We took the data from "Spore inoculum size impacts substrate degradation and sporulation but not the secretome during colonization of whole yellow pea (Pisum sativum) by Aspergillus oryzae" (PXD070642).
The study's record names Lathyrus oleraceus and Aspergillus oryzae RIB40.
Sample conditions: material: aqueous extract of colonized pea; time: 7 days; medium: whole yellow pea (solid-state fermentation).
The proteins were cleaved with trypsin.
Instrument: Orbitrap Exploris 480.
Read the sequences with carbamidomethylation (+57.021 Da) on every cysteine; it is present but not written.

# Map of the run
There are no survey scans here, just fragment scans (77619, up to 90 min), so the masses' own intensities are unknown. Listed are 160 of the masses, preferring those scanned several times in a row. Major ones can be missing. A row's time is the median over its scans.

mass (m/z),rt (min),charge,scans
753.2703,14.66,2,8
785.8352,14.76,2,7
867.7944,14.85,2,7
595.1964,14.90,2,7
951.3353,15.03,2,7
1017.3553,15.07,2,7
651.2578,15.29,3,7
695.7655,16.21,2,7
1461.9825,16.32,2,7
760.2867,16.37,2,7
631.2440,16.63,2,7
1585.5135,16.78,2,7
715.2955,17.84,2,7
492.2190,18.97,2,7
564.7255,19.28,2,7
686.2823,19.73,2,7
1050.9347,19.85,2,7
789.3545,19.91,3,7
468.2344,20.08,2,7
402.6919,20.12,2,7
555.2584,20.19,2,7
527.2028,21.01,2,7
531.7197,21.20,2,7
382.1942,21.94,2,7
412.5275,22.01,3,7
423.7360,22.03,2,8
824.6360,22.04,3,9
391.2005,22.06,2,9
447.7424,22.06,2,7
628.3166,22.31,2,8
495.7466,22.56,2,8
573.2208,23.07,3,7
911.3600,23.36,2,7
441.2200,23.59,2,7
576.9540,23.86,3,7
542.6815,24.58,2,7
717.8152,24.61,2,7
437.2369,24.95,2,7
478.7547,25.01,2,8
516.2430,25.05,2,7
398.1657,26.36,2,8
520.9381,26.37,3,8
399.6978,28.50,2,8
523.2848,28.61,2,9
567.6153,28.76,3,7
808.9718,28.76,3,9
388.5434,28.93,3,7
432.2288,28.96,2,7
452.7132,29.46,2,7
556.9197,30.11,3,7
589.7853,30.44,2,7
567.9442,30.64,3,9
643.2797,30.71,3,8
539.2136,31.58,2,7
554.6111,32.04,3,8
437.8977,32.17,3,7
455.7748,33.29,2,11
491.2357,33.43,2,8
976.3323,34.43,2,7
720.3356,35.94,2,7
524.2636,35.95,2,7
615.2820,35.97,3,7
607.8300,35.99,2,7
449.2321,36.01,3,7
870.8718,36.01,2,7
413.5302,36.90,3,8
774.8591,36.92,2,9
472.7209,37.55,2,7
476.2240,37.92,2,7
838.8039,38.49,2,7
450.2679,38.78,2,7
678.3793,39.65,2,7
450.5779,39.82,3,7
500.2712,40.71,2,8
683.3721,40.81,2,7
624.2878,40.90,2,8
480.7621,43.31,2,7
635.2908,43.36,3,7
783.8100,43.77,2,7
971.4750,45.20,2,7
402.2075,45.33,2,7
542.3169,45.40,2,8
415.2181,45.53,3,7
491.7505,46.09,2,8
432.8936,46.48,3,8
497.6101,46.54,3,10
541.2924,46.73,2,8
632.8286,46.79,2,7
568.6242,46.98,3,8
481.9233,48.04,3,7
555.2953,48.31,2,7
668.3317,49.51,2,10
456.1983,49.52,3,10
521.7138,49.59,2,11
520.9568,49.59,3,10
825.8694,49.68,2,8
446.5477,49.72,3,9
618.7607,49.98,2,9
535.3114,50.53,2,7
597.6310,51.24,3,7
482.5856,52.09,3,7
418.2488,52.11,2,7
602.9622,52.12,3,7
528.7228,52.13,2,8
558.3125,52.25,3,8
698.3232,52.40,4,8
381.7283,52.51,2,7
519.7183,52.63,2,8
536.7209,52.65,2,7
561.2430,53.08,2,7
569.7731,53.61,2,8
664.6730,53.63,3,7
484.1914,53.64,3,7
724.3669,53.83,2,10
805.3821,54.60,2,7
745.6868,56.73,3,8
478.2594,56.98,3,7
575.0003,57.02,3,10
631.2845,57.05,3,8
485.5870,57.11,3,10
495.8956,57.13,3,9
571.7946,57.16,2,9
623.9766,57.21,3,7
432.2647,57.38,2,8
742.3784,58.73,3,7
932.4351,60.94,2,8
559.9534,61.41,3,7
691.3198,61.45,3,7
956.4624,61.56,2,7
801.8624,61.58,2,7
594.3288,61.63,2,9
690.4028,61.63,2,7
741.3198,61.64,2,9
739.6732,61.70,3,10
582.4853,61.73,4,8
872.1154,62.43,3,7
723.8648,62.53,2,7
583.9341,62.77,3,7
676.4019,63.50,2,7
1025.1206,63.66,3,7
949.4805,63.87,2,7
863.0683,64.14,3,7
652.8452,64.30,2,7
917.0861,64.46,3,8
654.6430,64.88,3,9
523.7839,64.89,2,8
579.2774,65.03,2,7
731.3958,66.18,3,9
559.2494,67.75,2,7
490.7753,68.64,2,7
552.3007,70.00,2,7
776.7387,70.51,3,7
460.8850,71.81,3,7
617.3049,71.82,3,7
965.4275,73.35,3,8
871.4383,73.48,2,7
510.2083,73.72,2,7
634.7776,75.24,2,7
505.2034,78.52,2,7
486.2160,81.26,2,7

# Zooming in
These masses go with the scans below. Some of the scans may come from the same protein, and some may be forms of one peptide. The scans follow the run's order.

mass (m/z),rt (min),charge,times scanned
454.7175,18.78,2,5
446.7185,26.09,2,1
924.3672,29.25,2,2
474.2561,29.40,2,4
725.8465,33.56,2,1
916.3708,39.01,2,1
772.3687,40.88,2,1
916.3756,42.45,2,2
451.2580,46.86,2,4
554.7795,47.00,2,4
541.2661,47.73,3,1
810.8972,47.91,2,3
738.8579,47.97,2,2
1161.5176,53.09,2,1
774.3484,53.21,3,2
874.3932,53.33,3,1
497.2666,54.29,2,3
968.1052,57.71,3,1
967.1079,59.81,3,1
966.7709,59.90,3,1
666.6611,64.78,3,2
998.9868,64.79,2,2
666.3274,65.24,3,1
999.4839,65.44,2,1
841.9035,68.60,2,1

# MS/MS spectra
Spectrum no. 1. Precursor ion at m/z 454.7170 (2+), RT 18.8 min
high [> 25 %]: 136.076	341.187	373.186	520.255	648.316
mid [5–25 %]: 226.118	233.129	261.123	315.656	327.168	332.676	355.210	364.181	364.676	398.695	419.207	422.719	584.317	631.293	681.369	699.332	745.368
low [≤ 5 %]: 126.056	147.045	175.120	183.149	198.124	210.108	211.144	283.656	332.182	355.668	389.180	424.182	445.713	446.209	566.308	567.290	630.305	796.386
Best match: YPQTPM(+15.99)R
Estimated probability: 99%
Protein: Crh-like protein (AO090005001090, Q2UQV1)
Fragment ions: 175.120 [y1 +R], 419.207 [y3 +PM(+15.99)], 520.255 [y4 +T], 648.316 [y5 +Q], 745.368 [y6 +P], 373.186 [y6^2], 261.123 [b2 +YP], 389.180 [b3 +Q], 355.210 [y3-64], 584.317 [y5-64], 630.305 [y5-18], 631.293 [y5-17], 315.656 [y5-18^2], 681.369 [y6-64], 341.187 [y6-64^2], 364.181 [y6-18^2], 364.676 [y6-17^2], 233.129 [a2], 422.719 [precursor-64^2], 445.713 [precursor-18^2], 446.209 [precursor-17^2], 198.124 [int PQ-28], 226.118 [int PQ], 327.168 [int PQT], 136.076 [Y immonium]

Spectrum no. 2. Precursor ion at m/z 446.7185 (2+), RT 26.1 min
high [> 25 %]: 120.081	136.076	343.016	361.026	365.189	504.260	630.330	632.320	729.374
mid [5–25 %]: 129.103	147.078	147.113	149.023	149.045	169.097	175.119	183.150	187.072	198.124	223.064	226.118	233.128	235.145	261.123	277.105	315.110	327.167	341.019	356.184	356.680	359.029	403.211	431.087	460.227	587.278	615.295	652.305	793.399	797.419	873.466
Relative to scan 1, the neutral mass is about 16.00 Da lighter. Shared peaks include scan 1's b2 and y1. Shifted by that mass, divided by the ion's charge: that scan's y3 to 403.211, y4 to 504.260, y5 to 632.320, y6 to 729.374, y6^2 to 365.189.
Best match: YPQTPMR
Estimated probability: 99%
Protein: Crh-like protein (AO090005001090, Q2UQV1)
Fragment ions: 175.119 [y1 +R], 403.211 [y3 +PM], 504.260 [y4 +T], 632.320 [y5 +Q], 729.374 [y6 +P], 365.189 [y6^2], 261.123 [b2 +YP], 587.278 [b5 +QTP], 615.295 [y5-17], 356.184 [y6-18^2], 356.680 [y6-17^2], 233.128 [a2], 198.124 [int PQ-28], 226.118 [int PQ], 327.167 [int PQT], 136.076 [Y immonium]

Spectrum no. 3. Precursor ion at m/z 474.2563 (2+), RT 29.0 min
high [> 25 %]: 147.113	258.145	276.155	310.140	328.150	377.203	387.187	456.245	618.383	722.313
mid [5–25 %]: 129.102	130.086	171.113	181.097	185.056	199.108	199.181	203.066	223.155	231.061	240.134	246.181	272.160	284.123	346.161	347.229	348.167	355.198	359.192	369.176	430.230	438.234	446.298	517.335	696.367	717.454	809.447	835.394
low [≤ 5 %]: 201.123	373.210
Best match: DDVTAVTVK
Estimated probability: 99%
Protein: 1,3-beta-glucanosyltransferase (AO090701000389, Q2U8L0)
Fragment ions: 147.113 [y1 +K], 246.181 [y2 +V], 347.229 [y3 +T], 446.298 [y4 +V], 517.335 [y5 +A], 618.383 [y6 +T], 717.454 [y7 +V], 231.061 [b2 +DD], 129.102 [y1-18], 130.086 [y1-17], 203.066 [a2]

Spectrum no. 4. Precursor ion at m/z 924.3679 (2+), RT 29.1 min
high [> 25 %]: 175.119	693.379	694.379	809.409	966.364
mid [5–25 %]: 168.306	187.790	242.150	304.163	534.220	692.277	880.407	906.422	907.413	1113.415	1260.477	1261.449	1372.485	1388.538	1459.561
Best match: LQM(+15.99)AQFM(+15.99)NCGTDDER
Estimated probability: 99%
Protein: 1,3-beta-glucanosyltransferase (AO090701000389, Q2U8L0)
Fragment ions: 175.119 [y1 +R], 304.163 [y2 +E], 534.220 [y4 +DD], 692.277 [y6 +GT], 966.364 [y8 +NC], 1113.415 [y9 +M(+15.99)], 1260.477 [y10 +F], 1388.538 [y11 +Q], 1459.561 [y12 +A], 242.150 [b2 +LQ]

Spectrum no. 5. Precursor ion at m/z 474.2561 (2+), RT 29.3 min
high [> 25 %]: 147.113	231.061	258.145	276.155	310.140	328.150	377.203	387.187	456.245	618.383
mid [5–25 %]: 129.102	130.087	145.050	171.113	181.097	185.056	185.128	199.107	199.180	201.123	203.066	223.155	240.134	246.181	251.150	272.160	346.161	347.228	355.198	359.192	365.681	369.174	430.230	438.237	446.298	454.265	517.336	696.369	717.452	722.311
Same precursor as scan 3 and at about the same time. Shared peaks include that scan's b2, y1, y2, y3, y4, y5, y6 and y7.
Best match: DDVTAVTVK
Estimated probability: 99%
Protein: 1,3-beta-glucanosyltransferase (AO090701000389, Q2U8L0)
Fragment ions: 147.113 [y1 +K], 246.181 [y2 +V], 347.228 [y3 +T], 446.298 [y4 +V], 517.336 [y5 +A], 618.383 [y6 +T], 717.452 [y7 +V], 231.061 [b2 +DD], 129.102 [y1-18], 130.087 [y1-17], 203.066 [a2], 272.160 [int VTA], 387.187 [int DVTA]

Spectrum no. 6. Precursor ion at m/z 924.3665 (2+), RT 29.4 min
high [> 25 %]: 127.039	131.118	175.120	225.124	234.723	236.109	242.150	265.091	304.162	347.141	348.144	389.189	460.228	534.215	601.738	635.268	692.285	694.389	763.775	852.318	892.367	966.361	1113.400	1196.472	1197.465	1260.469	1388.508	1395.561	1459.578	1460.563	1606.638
The same precursor as scan 4 and at about the same time. Recurring here: scan 4's y2, y4, y6, y8, y9, y10, y11 and y12.
Best match: LQM(+15.99)AQFM(+15.99)NCGTDDER
Estimated probability: 99%
Protein: 1,3-beta-glucanosyltransferase (AO090701000389, Q2U8L0)
Fragment ions: 175.120 [y1 +R], 304.162 [y2 +E], 534.215 [y4 +DD], 635.268 [y5 +T], 692.285 [y6 +G], 852.318 [y7 +C], 966.361 [y8 +N], 1113.400 [y9 +M(+15.99)], 1260.469 [y10 +F], 1388.508 [y11 +Q], 1459.578 [y12 +A], 242.150 [b2 +LQ], 389.189 [b3 +M(+15.99)], 460.228 [b4 +A], 1395.561 [y12-64], 225.124 [b2-17], 1196.472 [b10-17], 347.141 [int QM(+15.99)A], 1197.465 [b10-17 M+1]

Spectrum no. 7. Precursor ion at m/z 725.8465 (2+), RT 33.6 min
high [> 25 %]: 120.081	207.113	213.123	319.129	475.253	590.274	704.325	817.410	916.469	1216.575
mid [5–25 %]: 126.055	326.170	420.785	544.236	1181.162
Best match: FSGNEVINDGPSSK
Estimated probability: 90%
Protein: 1,3-beta-glucanosyltransferase (AO090701000389, Q2U8L0)
Fragment ions: 475.253 [y5], 590.274 [y6 +D], 704.325 [y7 +N], 817.410 [y8 +I], 916.469 [y9 +V], 1216.575 [y12 +GNE], 207.113 [a2], 120.081 [F immonium]

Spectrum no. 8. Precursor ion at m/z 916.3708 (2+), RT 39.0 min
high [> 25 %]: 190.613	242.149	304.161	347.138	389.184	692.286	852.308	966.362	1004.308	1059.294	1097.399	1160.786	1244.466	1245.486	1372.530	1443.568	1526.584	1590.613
Against scan 6, the neutral mass is about 15.99 Da lighter. Shared peaks include scan 6's b2, b3, y2, y6, y7 and y8. Shifted by that mass: scan 6's y9 to 1097.399, y10 to 1244.466, y11 to 1372.530, y12 to 1443.568.
Best match: LQM(+15.99)AQFMNCGTDDER
Estimated probability: 99%
Protein: 1,3-beta-glucanosyltransferase (AO090701000389, Q2U8L0)
Fragment ions: 304.161 [y2 +ER], 692.286 [y6], 852.308 [y7 +C], 966.362 [y8 +N], 1097.399 [y9 +M], 1244.466 [y10 +F], 1372.530 [y11 +Q], 1443.568 [y12 +A], 1590.613 [y13 +M(+15.99)], 242.149 [b2 +LQ], 389.184 [b3 +M(+15.99)], 347.138 [int QM(+15.99)A]

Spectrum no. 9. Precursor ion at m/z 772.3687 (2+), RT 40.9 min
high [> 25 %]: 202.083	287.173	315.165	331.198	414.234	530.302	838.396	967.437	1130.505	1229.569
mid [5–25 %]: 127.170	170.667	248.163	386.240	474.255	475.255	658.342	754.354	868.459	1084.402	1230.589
Best match: SGGLVYEYSQEPSK
Estimated probability: 90%
Protein: 1,3-beta-glucanosyltransferase (AO090701000389, Q2U8L0)
Fragment ions: 331.198 [y3 +PSK], 838.396 [y7], 967.437 [y8 +E], 1130.505 [y9 +Y], 1229.569 [y10 +V], 202.083 [b3 +SGG], 315.165 [b4 +L], 414.234 [b5 +V], 287.173 [a4], 386.240 [a5]

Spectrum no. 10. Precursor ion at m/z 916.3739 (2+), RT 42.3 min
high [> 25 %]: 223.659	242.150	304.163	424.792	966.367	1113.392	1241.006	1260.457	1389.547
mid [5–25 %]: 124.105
Same precursor as scan 8, but 3 min later. A modification may sit on another residue here, which would move the fragments between the two sites. Shared peaks include that scan's b2, y2 and y8.
Best match: LQMAQFM(+15.99)NCGTDDER
Estimated probability: 90%
Protein: 1,3-beta-glucanosyltransferase (AO090701000389, Q2U8L0)
Fragment ions: 304.163 [y2 +ER], 966.367 [y8], 1113.392 [y9 +M(+15.99)], 1260.457 [y10 +F], 242.150 [b2 +LQ]

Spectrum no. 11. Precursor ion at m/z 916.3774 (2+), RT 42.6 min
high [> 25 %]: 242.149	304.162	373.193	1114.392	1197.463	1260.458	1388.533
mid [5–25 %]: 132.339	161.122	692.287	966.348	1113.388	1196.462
Same precursor as scan 10 and at about the same time. Shared peaks include that scan's b2, y2, y8, y9 and y10.
Best match: LQMAQFM(+15.99)NCGTDDER
Estimated probability: 99%
Protein: 1,3-beta-glucanosyltransferase (AO090701000389, Q2U8L0)
Fragment ions: 304.162 [y2 +ER], 692.287 [y6], 966.348 [y8 +NC], 1113.388 [y9 +M(+15.99)], 1260.458 [y10 +F], 1388.533 [y11 +Q], 242.149 [b2 +LQ], 373.193 [b3 +M], 1197.463 [b10], 1196.462 [y10-64]

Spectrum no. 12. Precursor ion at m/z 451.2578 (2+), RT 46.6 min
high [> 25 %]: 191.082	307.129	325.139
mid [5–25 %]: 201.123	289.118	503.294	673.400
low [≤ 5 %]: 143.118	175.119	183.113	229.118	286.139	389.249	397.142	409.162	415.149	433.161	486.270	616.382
Best match: DLGLNTIR
Estimated probability: 95%
Protein: 1,3-beta-glucanosyltransferase (AO090701000389, Q2U8L0)
Fragment ions: 175.119 [y1 +R], 389.249 [y3 +TI], 503.294 [y4 +N], 616.382 [y5 +L], 673.400 [y6 +G], 229.118 [b2 +DL], 286.139 [b3 +G], 486.270 [y4-17], 201.123 [a2]

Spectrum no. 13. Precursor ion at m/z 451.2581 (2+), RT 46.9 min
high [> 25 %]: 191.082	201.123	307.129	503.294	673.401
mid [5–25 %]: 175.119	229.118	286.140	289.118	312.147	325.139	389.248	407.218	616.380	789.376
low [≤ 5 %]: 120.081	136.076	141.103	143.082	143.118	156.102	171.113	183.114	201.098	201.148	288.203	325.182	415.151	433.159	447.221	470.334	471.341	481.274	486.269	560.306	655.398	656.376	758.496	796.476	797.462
The same precursor as scan 12 and at about the same time. Shared peaks include that scan's b2, b3, y1, y3, y4, y5 and y6.
Best match: DLGLNTIR
Estimated probability: 95%
Protein: 1,3-beta-glucanosyltransferase (AO090701000389, Q2U8L0)
Fragment ions: 175.119 [y1 +R], 288.203 [y2 +I], 389.248 [y3 +T], 503.294 [y4 +N], 616.380 [y5 +L], 673.401 [y6 +G], 229.118 [b2 +DL], 286.140 [b3 +G], 486.269 [y4-17], 655.398 [y6-18], 656.376 [y6-17], 201.123 [a2], 143.118 [int LG-28], 171.113 [int LG]

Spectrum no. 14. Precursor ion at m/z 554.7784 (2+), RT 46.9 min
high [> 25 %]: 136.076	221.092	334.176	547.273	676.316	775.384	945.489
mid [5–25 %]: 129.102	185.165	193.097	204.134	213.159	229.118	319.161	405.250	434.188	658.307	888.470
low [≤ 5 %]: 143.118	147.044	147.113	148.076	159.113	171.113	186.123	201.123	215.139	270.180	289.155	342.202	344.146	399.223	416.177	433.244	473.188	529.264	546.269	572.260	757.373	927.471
Best match: YGLVEIDDGK
Estimated probability: 99%
Protein: 1,3-beta-glucanosyltransferase (AO090701000389, Q2U8L0)
Fragment ions: 147.113 [y1 +K], 204.134 [y2 +G], 319.161 [y3 +D], 434.188 [y4 +D], 547.273 [y5 +I], 676.316 [y6 +E], 775.384 [y7 +V], 888.470 [y8 +L], 945.489 [y9 +G], 221.092 [b2 +YG], 334.176 [b3 +L], 433.244 [b4 +V], 129.102 [y1-18], 186.123 [y2-18], 416.177 [y4-18], 529.264 [y5-18], 658.307 [y6-18], 757.373 [y7-18], 927.471 [y9-18], 193.097 [a2], 405.250 [a4], 546.269 [precursor-17^2], 143.118 [int GL-28], 171.113 [int GL], 185.165 [int LV-28], 201.123 [int VE-28], 213.159 [int LV], 229.118 [int VE], 270.180 [int GLV], 342.202 [int LVE], 344.146 [int IDD], 399.223 [int GLVE], 473.188 [int EIDD], 136.076 [Y immonium]

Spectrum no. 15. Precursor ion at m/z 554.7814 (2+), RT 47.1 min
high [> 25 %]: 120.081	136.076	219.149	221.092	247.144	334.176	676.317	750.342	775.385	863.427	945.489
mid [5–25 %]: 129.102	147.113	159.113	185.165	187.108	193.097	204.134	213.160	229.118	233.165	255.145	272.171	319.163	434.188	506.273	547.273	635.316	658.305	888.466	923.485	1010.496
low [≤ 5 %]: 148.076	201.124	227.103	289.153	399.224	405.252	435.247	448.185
The same precursor as scan 14 and at about the same time. The peaks in common include scan 14's y2, y3, y4, y5, y6, y7, y8 and y9.
Best match: YGLVEIDDGK
Estimated probability: 99%
Protein: 1,3-beta-glucanosyltransferase (AO090701000389, Q2U8L0)
Fragment ions: 147.113 [y1 +K], 204.134 [y2 +G], 319.163 [y3 +D], 434.188 [y4 +D], 547.273 [y5 +I], 676.317 [y6 +E], 775.385 [y7 +V], 888.466 [y8 +L], 945.489 [y9 +G], 221.092 [b2 +YG], 334.176 [b3 +L], 129.102 [y1-18], 187.108 [y2-17], 658.305 [y6-18], 193.097 [a2], 185.165 [int LV-28], 201.124 [int VE-28], 213.160 [int LV], 229.118 [int VE], 399.224 [int GLVE], 136.076 [Y immonium]

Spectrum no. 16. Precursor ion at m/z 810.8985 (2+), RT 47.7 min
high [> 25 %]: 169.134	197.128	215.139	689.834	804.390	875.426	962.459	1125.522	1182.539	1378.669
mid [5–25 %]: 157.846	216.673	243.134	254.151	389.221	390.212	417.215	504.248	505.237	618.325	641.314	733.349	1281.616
Best match: EIPVGYSAADIDTNR
Estimated probability: 99%
Protein: 1,3-beta-glucanosyltransferase (AO090701000389, Q2U8L0)
Fragment ions: 390.212 [y3 +TNR], 505.237 [y4 +D], 618.325 [y5 +I], 733.349 [y6 +D], 804.390 [y7 +A], 875.426 [y8 +A], 962.459 [y9 +S], 1125.522 [y10 +Y], 1182.539 [y11 +G], 1281.616 [y12 +V], 641.314 [y12^2], 1378.669 [y13 +P], 689.834 [y13^2], 243.134 [b2 +EI], 215.139 [a2], 169.134 [int PV-28], 197.128 [int PV], 254.151 [int PVG], 417.215 [int PVGY], 504.248 [int PVGYS]

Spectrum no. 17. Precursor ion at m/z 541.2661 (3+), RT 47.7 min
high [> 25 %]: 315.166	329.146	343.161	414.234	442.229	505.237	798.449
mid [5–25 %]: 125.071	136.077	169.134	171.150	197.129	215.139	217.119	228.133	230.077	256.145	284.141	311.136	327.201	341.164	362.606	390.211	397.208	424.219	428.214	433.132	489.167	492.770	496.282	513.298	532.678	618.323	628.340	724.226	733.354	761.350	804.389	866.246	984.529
Best match: EIPVGYSAADIDTNR at M+1
Estimated probability: 90%
Protein: 1,3-beta-glucanosyltransferase (AO090701000389, Q2U8L0)
Fragment ions: 390.211 [y3 +TNR], 505.237 [y4 +D], 618.323 [y5 +I], 733.354 [y6 +D], 804.389 [y7 +A], 496.282 [b5], 215.139 [a2], 136.077 [Y immonium]

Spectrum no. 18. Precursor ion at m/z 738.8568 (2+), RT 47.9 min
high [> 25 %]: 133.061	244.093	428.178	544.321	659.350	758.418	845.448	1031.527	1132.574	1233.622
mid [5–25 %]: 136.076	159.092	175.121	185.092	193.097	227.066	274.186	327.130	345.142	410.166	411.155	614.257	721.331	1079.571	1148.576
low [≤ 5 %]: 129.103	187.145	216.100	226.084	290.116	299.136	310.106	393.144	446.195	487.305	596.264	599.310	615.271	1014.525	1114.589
Best match: DQTTWSVDGNVVR
Estimated probability: 99%
Protein: Crh-like protein (AO090005001090, Q2UQV1)
Fragment ions: 175.121 [y1 +R], 274.186 [y2 +V], 487.305 [y4 +NV], 544.321 [y5 +G], 659.350 [y6 +D], 758.418 [y7 +V], 845.448 [y8 +S], 1031.527 [y9 +W], 1132.574 [y10 +T], 1233.622 [y11 +T], 244.093 [b2 +DQ], 345.142 [b3 +T], 446.195 [b4 +T], 226.084 [b2-18], 227.066 [b2-17], 327.130 [b3-18], 428.178 [b4-18], 614.257 [b5-18], 216.100 [a2], 159.092 [W immonium]

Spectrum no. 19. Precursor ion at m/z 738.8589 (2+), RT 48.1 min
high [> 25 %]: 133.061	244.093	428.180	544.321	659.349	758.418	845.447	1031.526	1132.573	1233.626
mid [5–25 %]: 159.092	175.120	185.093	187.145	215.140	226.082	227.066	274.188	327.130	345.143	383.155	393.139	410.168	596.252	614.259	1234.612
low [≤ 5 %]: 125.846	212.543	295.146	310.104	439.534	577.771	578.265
The same precursor as scan 18 and at about the same time. Shared peaks include scan 18's y2, y5, y6, y7, y8, y9, y10 and y11.
Best match: DQTTWSVDGNVVR
Estimated probability: 99%
Protein: Crh-like protein (AO090005001090, Q2UQV1)
Fragment ions: 175.120 [y1 +R], 274.188 [y2 +V], 544.321 [y5 +GNV], 659.349 [y6 +D], 758.418 [y7 +V], 845.447 [y8 +S], 1031.526 [y9 +W], 1132.573 [y10 +T], 1233.626 [y11 +T], 244.093 [b2 +DQ], 345.143 [b3 +T], 226.082 [b2-18], 227.066 [b2-17], 327.130 [b3-18], 428.180 [b4-18], 614.259 [b5-18], 159.092 [W immonium]

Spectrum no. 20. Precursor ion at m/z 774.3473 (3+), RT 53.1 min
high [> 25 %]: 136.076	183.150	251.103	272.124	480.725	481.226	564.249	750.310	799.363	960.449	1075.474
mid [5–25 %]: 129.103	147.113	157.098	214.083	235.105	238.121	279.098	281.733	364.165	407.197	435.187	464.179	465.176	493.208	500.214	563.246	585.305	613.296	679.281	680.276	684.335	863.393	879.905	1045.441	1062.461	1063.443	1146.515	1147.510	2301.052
Best match: GVDYQPGGSSNLADPIADAEGCK
Estimated probability: 99%
Protein: 1,3-beta-glucanosyltransferase (AO090701000389, Q2U8L0)
Fragment ions: 147.113 [y1 +K], 364.165 [y3 +GC], 493.208 [y4 +E], 564.249 [y5 +A], 679.281 [y6 +D], 750.310 [y7 +A], 863.393 [y8 +I], 960.449 [y9 +P], 480.725 [y9^2], 1075.474 [y10 +D], 1146.515 [y11 +A], 879.905 [y18^2], 157.098 [b2 +GV], 272.124 [b3 +D], 435.187 [b4 +Y], 563.246 [b5 +Q], 1062.461 [b11], 129.103 [a2], 251.103 [int DY-28], 279.098 [int DY], 500.214 [int PGGSSN], 136.076 [Y immonium], 481.226 [y9^2 M+1], 1147.510 [y11 M+1]

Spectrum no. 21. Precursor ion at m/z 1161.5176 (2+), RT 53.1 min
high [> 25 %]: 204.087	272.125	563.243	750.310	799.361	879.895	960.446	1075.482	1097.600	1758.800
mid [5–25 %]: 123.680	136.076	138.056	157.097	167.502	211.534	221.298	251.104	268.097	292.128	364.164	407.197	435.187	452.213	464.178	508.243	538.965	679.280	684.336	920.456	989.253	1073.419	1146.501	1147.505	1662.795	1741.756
Best match: GVDYQPGGSSNLADPIADAEGCK at M+1
Estimated probability: 90%
Protein: 1,3-beta-glucanosyltransferase (AO090701000389, Q2U8L0)
Fragment ions: 364.164 [y3 +GCK], 679.280 [y6 +DAE], 750.310 [y7 +A], 960.446 [y9 +PI], 1075.482 [y10 +D], 1146.501 [y11 +A], 1758.800 [y18], 879.895 [y18^2], 157.097 [b2 +GV], 272.125 [b3 +D], 435.187 [b4 +Y], 563.243 [b5 +Q], 1741.756 [y18-17], 292.128 [int YQ], 136.076 [Y immonium], 1147.505 [y11 M+1]

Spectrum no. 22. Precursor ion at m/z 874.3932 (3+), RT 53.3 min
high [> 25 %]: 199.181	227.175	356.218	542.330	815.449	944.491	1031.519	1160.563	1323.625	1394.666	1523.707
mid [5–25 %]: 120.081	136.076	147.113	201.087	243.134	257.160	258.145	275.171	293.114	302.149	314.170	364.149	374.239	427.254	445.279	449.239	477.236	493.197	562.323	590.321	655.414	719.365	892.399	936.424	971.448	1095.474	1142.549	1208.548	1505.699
Best match: no reliable match

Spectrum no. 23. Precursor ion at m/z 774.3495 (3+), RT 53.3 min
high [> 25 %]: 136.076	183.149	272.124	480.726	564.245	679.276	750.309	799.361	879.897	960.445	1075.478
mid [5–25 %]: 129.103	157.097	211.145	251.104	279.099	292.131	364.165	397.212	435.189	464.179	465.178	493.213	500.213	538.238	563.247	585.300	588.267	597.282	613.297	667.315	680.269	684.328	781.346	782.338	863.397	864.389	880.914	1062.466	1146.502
Same precursor as scan 20 and at about the same time. Recurring here: scan 20's y6, y7, y8, y9, y9^2, y10, y11 and y18^2.
Best match: GVDYQPGGSSNLADPIADAEGCK
Estimated probability: 99%
Protein: 1,3-beta-glucanosyltransferase (AO090701000389, Q2U8L0)
Fragment ions: 364.165 [y3 +GCK], 493.213 [y4 +E], 564.245 [y5 +A], 679.276 [y6 +D], 750.309 [y7 +A], 863.397 [y8 +I], 960.445 [y9 +P], 480.726 [y9^2], 1075.478 [y10 +D], 538.238 [y10^2], 1146.502 [y11 +A], 879.897 [y18^2], 157.097 [b2 +GV], 272.124 [b3 +D], 435.189 [b4 +Y], 563.247 [b5 +Q], 1062.466 [b11], 129.103 [a2], 183.149 [int PI-28], 211.145 [int PI], 251.104 [int DY-28], 279.099 [int DY], 292.131 [int YQ], 397.212 [int LADP], 500.213 [int PGGSSN], 136.076 [Y immonium]

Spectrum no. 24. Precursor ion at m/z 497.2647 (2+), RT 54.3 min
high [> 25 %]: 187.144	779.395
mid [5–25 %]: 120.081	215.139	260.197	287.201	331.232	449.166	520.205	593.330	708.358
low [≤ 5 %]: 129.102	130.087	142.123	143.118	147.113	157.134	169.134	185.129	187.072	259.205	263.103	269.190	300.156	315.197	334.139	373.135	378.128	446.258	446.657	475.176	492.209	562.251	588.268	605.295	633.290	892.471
Best match: TLADFDALK
Estimated probability: 99%
Protein: 1,3-beta-glucanosyltransferase (AO090701000389, Q2U8L0)
Fragment ions: 147.113 [y1 +K], 260.197 [y2 +L], 331.232 [y3 +A], 446.258 [y4 +D], 593.330 [y5 +F], 708.358 [y6 +D], 779.395 [y7 +A], 892.471 [y8 +L], 215.139 [b2 +TL], 129.102 [y1-18], 130.087 [y1-17], 187.144 [a2], 157.134 [int LA-28], 185.129 [int LA], 187.072 [int AD], 263.103 [int DF], 300.156 [int LAD], 334.139 [int ADF], 378.128 [int DFD], 449.166 [int ADFD], 120.081 [F immonium]

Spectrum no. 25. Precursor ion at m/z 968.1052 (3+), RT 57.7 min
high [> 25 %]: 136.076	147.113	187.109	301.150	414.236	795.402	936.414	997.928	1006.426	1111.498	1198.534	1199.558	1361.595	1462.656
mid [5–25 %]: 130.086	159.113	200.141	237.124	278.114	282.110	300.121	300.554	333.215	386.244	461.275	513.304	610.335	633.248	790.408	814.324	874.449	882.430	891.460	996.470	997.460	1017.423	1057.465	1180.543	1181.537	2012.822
Best match: SVNIVNYTPSDSYTYSDNSGSW(+3.99)QSVK
Estimated probability: 85%
Protein: Crh-like protein (AO090005001090, Q2UQV1)
Fragment ions: 147.113 [y1 +K], 333.215 [y3 +SV], 461.275 [y4 +Q], 795.402 [y7 +GSW(+3.99)], 882.430 [y8 +S], 996.470 [y9 +N], 1111.498 [y10 +D], 1198.534 [y11 +S], 1361.595 [y12 +Y], 1462.656 [y13 +T], 1006.426 [y18^2], 187.109 [b2 +SV], 301.150 [b3 +N], 414.236 [b4 +I], 513.304 [b5 +V], 790.408 [b7 +NY], 891.460 [b8 +T], 130.086 [y1-17], 1180.543 [y11-18], 997.928 [y18-17^2], 159.113 [a2], 386.244 [a4], 278.114 [int NY], 282.110 [int PSD-18], 300.121 [int PSD], 136.076 [Y immonium], 1181.537 [y11-18 M+1]

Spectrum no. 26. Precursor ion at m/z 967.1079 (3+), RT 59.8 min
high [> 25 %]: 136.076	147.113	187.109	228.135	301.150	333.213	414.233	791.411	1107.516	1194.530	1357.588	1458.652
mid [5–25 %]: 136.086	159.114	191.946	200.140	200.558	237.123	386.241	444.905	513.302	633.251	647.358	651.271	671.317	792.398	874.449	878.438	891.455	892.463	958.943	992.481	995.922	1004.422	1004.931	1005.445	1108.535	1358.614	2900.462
Best match: SVNIVNYTPSDSYTYSDNSGSWQSVK at M+1
Estimated probability: 99%
Protein: Crh-like protein (AO090005001090, Q2UQV1)
Fragment ions: 147.113 [y1 +K], 333.213 [y3 +SV], 647.358 [y5 +WQ], 791.411 [y7 +GS], 878.438 [y8 +S], 992.481 [y9 +N], 1107.516 [y10 +D], 1194.530 [y11 +S], 1357.588 [y12 +Y], 1458.652 [y13 +T], 1004.422 [y18^2], 187.109 [b2 +SV], 301.150 [b3 +N], 414.233 [b4 +I], 513.302 [b5 +V], 891.455 [b8 +NYT], 995.922 [y18-17^2], 159.114 [a2], 386.241 [a4], 200.140 [int NI-28], 228.135 [int NI], 136.076 [Y immonium], 892.463 [b8 M+1], 1004.931 [y18^2 M+1]

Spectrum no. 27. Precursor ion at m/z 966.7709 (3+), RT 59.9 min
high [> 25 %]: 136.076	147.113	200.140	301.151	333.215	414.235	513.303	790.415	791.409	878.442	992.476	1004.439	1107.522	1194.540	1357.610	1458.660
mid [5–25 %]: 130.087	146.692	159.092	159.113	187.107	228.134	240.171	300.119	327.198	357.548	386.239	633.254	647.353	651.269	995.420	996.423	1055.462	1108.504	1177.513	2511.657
Relative to scan 25, this peptide measures about 4.00 Da lighter. Recurring here: scan 25's b2, b3, b4, b5, b7, y1 and y3. Shifted by that mass: scan 25's y7 to 791.409, y8 to 878.442, y9 to 992.476, y11 to 1194.540, y12 to 1357.610.
Best match: SVNIVNYTPSDSYTYSDNSGSWQSVK
Estimated probability: 99%
Protein: Crh-like protein (AO090005001090, Q2UQV1)
Fragment ions: 147.113 [y1 +K], 333.215 [y3 +SV], 647.353 [y5 +WQ], 791.409 [y7 +GS], 878.442 [y8 +S], 992.476 [y9 +N], 1107.522 [y10 +D], 1194.540 [y11 +S], 1357.610 [y12 +Y], 1458.660 [y13 +T], 1004.439 [y18^2], 187.107 [b2 +SV], 301.151 [b3 +N], 414.235 [b4 +I], 513.303 [b5 +V], 790.415 [b7 +NY], 130.087 [y1-17], 1177.513 [y11-17], 995.420 [y18-18^2], 159.113 [a2], 386.239 [a4], 200.140 [int NI-28], 228.134 [int NI], 300.119 [int PSD], 651.269 [int PSDSYT], 136.076 [Y immonium], 159.092 [W immonium]

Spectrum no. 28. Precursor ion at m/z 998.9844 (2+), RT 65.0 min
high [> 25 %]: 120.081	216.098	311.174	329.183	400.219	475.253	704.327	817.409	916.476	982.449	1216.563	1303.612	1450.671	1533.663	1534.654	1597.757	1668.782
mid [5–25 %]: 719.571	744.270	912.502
Compared with scan 7, the neutral mass is about 546.28 Da heavier. Recurring here: scan 7's y5, y7, y8, y9 and y12.
Best match: NTLAFFSGNEVINDGPSSK
Estimated probability: 99%
Protein: 1,3-beta-glucanosyltransferase (AO090701000389, Q2U8L0)
Fragment ions: 475.253 [y5], 704.327 [y7 +ND], 817.409 [y8 +I], 916.476 [y9 +V], 1216.563 [y12 +GNE], 1303.612 [y13 +S], 1450.671 [y14 +F], 1597.757 [y15 +F], 1668.782 [y16 +A], 216.098 [b2 +NT], 329.183 [b3 +L], 400.219 [b4 +A], 311.174 [b3-18], 120.081 [F immonium]

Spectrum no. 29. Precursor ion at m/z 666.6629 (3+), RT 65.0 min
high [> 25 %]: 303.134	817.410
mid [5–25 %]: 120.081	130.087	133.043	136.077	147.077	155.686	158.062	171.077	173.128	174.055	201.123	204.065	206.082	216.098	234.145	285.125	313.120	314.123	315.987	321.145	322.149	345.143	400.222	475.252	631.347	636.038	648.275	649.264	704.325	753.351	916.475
Best match: NTLAFFSGNEVINDGPSSK at M+1
Estimated probability: 90%
Protein: 1,3-beta-glucanosyltransferase (AO090701000389, Q2U8L0)
Fragment ions: 234.145 [y2 +SK], 475.252 [y5 +GPS], 704.325 [y7 +ND], 817.410 [y8 +I], 916.475 [y9 +V], 216.098 [b2 +NT], 400.222 [b4 +LA], 130.087 [y1-17], 120.081 [F immonium]

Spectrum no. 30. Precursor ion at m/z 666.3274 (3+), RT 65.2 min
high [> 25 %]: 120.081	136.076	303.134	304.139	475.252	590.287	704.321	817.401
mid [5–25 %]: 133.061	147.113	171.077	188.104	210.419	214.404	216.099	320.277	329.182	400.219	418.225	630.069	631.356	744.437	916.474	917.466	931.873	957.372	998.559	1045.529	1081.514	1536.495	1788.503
Same neutral mass as scan 28, in a different charge state and at about the same time. Recurring here: that scan's b2, b3, b4, y5, y7, y8 and y9.
Best match: NTLAFFSGNEVINDGPSSK
Estimated probability: 99%
Protein: 1,3-beta-glucanosyltransferase (AO090701000389, Q2U8L0)
Fragment ions: 147.113 [y1 +K], 418.225 [y4 +PSS], 475.252 [y5 +G], 590.287 [y6 +D], 704.321 [y7 +N], 817.401 [y8 +I], 916.474 [y9 +V], 1045.529 [y10 +E], 216.099 [b2 +NT], 329.182 [b3 +L], 400.219 [b4 +A], 1081.514 [b10], 188.104 [a2], 120.081 [F immonium]

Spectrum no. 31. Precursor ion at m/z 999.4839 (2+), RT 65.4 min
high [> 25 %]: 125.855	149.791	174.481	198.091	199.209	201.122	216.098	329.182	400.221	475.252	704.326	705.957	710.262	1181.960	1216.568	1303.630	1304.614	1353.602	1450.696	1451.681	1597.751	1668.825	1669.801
Best match: NTLAFFSGNEVINDGPSSK at M+1
Estimated probability: 90%
Protein: 1,3-beta-glucanosyltransferase (AO090701000389, Q2U8L0)
Fragment ions: 475.252 [y5], 704.326 [y7 +ND], 1216.568 [y12], 1303.630 [y13 +S], 1450.696 [y14 +F], 1597.751 [y15 +F], 216.098 [b2 +NT], 329.182 [b3 +L], 400.221 [b4 +A], 198.091 [b2-18]

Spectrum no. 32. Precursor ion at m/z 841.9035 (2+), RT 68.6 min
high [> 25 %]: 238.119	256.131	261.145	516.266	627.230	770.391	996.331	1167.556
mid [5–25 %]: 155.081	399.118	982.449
Best match: LGIWAGGDPDNAPGTIE
Estimated probability: 90%
Protein: Crh-like protein (AO090005001090, Q2UQV1)
Fragment ions: 261.145 [y2 +IE], 516.266 [y5 +PGT], 770.391 [b8], 982.449 [b10 +PD], 1167.556 [b12 +NA], 155.081 [int PG], 238.119 [int PGT-18], 256.131 [int PGT]

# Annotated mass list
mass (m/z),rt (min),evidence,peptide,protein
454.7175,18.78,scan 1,YPQTPM(+15.99)R,Crh-like protein (Q2UQV1)
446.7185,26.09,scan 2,YPQTPMR,Crh-like protein (Q2UQV1)
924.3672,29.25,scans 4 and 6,LQM(+15.99)AQFM(+15.99)NCGTDDER,"1,3-beta-glucanosyltransferase (Q2U8L0)"
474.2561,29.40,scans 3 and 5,DDVTAVTVK,"1,3-beta-glucanosyltransferase (Q2U8L0)"
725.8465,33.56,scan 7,FSGNEVINDGPSSK,"1,3-beta-glucanosyltransferase (Q2U8L0)"
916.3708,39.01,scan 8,LQM(+15.99)AQFMNCGTDDER,"1,3-beta-glucanosyltransferase (Q2U8L0)"
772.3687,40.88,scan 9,SGGLVYEYSQEPSK,"1,3-beta-glucanosyltransferase (Q2U8L0)"
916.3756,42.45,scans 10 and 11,LQMAQFM(+15.99)NCGTDDER,"1,3-beta-glucanosyltransferase (Q2U8L0)"
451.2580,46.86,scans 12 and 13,DLGLNTIR,"1,3-beta-glucanosyltransferase (Q2U8L0)"
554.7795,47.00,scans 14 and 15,YGLVEIDDGK,"1,3-beta-glucanosyltransferase (Q2U8L0)"
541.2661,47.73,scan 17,EIPVGYSAADIDTNR at M+1,"1,3-beta-glucanosyltransferase (Q2U8L0)"
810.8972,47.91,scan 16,EIPVGYSAADIDTNR,"1,3-beta-glucanosyltransferase (Q2U8L0)"
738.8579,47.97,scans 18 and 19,DQTTWSVDGNVVR,Crh-like protein (Q2UQV1)
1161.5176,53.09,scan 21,GVDYQPGGSSNLADPIADAEGCK at M+1,"1,3-beta-glucanosyltransferase (Q2U8L0)"
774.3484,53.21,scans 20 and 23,GVDYQPGGSSNLADPIADAEGCK,"1,3-beta-glucanosyltransferase (Q2U8L0)"
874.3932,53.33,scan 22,unknown,-
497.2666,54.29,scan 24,TLADFDALK,"1,3-beta-glucanosyltransferase (Q2U8L0)"
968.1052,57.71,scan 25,SVNIVNYTPSDSYTYSDNSGSW(+3.99)QSVK,Crh-like protein (Q2UQV1)
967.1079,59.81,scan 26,SVNIVNYTPSDSYTYSDNSGSWQSVK at M+1,Crh-like protein (Q2UQV1)
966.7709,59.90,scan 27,SVNIVNYTPSDSYTYSDNSGSWQSVK,Crh-like protein (Q2UQV1)
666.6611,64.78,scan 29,NTLAFFSGNEVINDGPSSK at M+1,"1,3-beta-glucanosyltransferase (Q2U8L0)"
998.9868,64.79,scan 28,NTLAFFSGNEVINDGPSSK,"1,3-beta-glucanosyltransferase (Q2U8L0)"
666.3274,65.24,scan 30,NTLAFFSGNEVINDGPSSK,"1,3-beta-glucanosyltransferase (Q2U8L0)"
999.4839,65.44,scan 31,NTLAFFSGNEVINDGPSSK at M+1,"1,3-beta-glucanosyltransferase (Q2U8L0)"
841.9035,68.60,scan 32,LGIWAGGDPDNAPGTIE,Crh-like protein (Q2UQV1)

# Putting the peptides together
- Scans 1, 2, 18, 19, 25, 26, 27 and 32: 4 peptides of Crh-like protein (AO090005001090, Q2UQV1). These scans cover residues 171-183, 196-202, 205-221 and 240-265 of its 445 residues.
- Scans 3, 4, 5, 6, 7, 8, 9, 10, 11, 12, 13, 14, 15, 16, 17, 20, 21, 23, 24, 28, 29, 30 and 31: 10 peptides of 1,3-beta-glucanosyltransferase (AO090701000389, Q2U8L0). These scans cover residues 27-35, 50-72, 80-87, 151-169, 192-221, 287-310 and 313-321 of its 454 residues.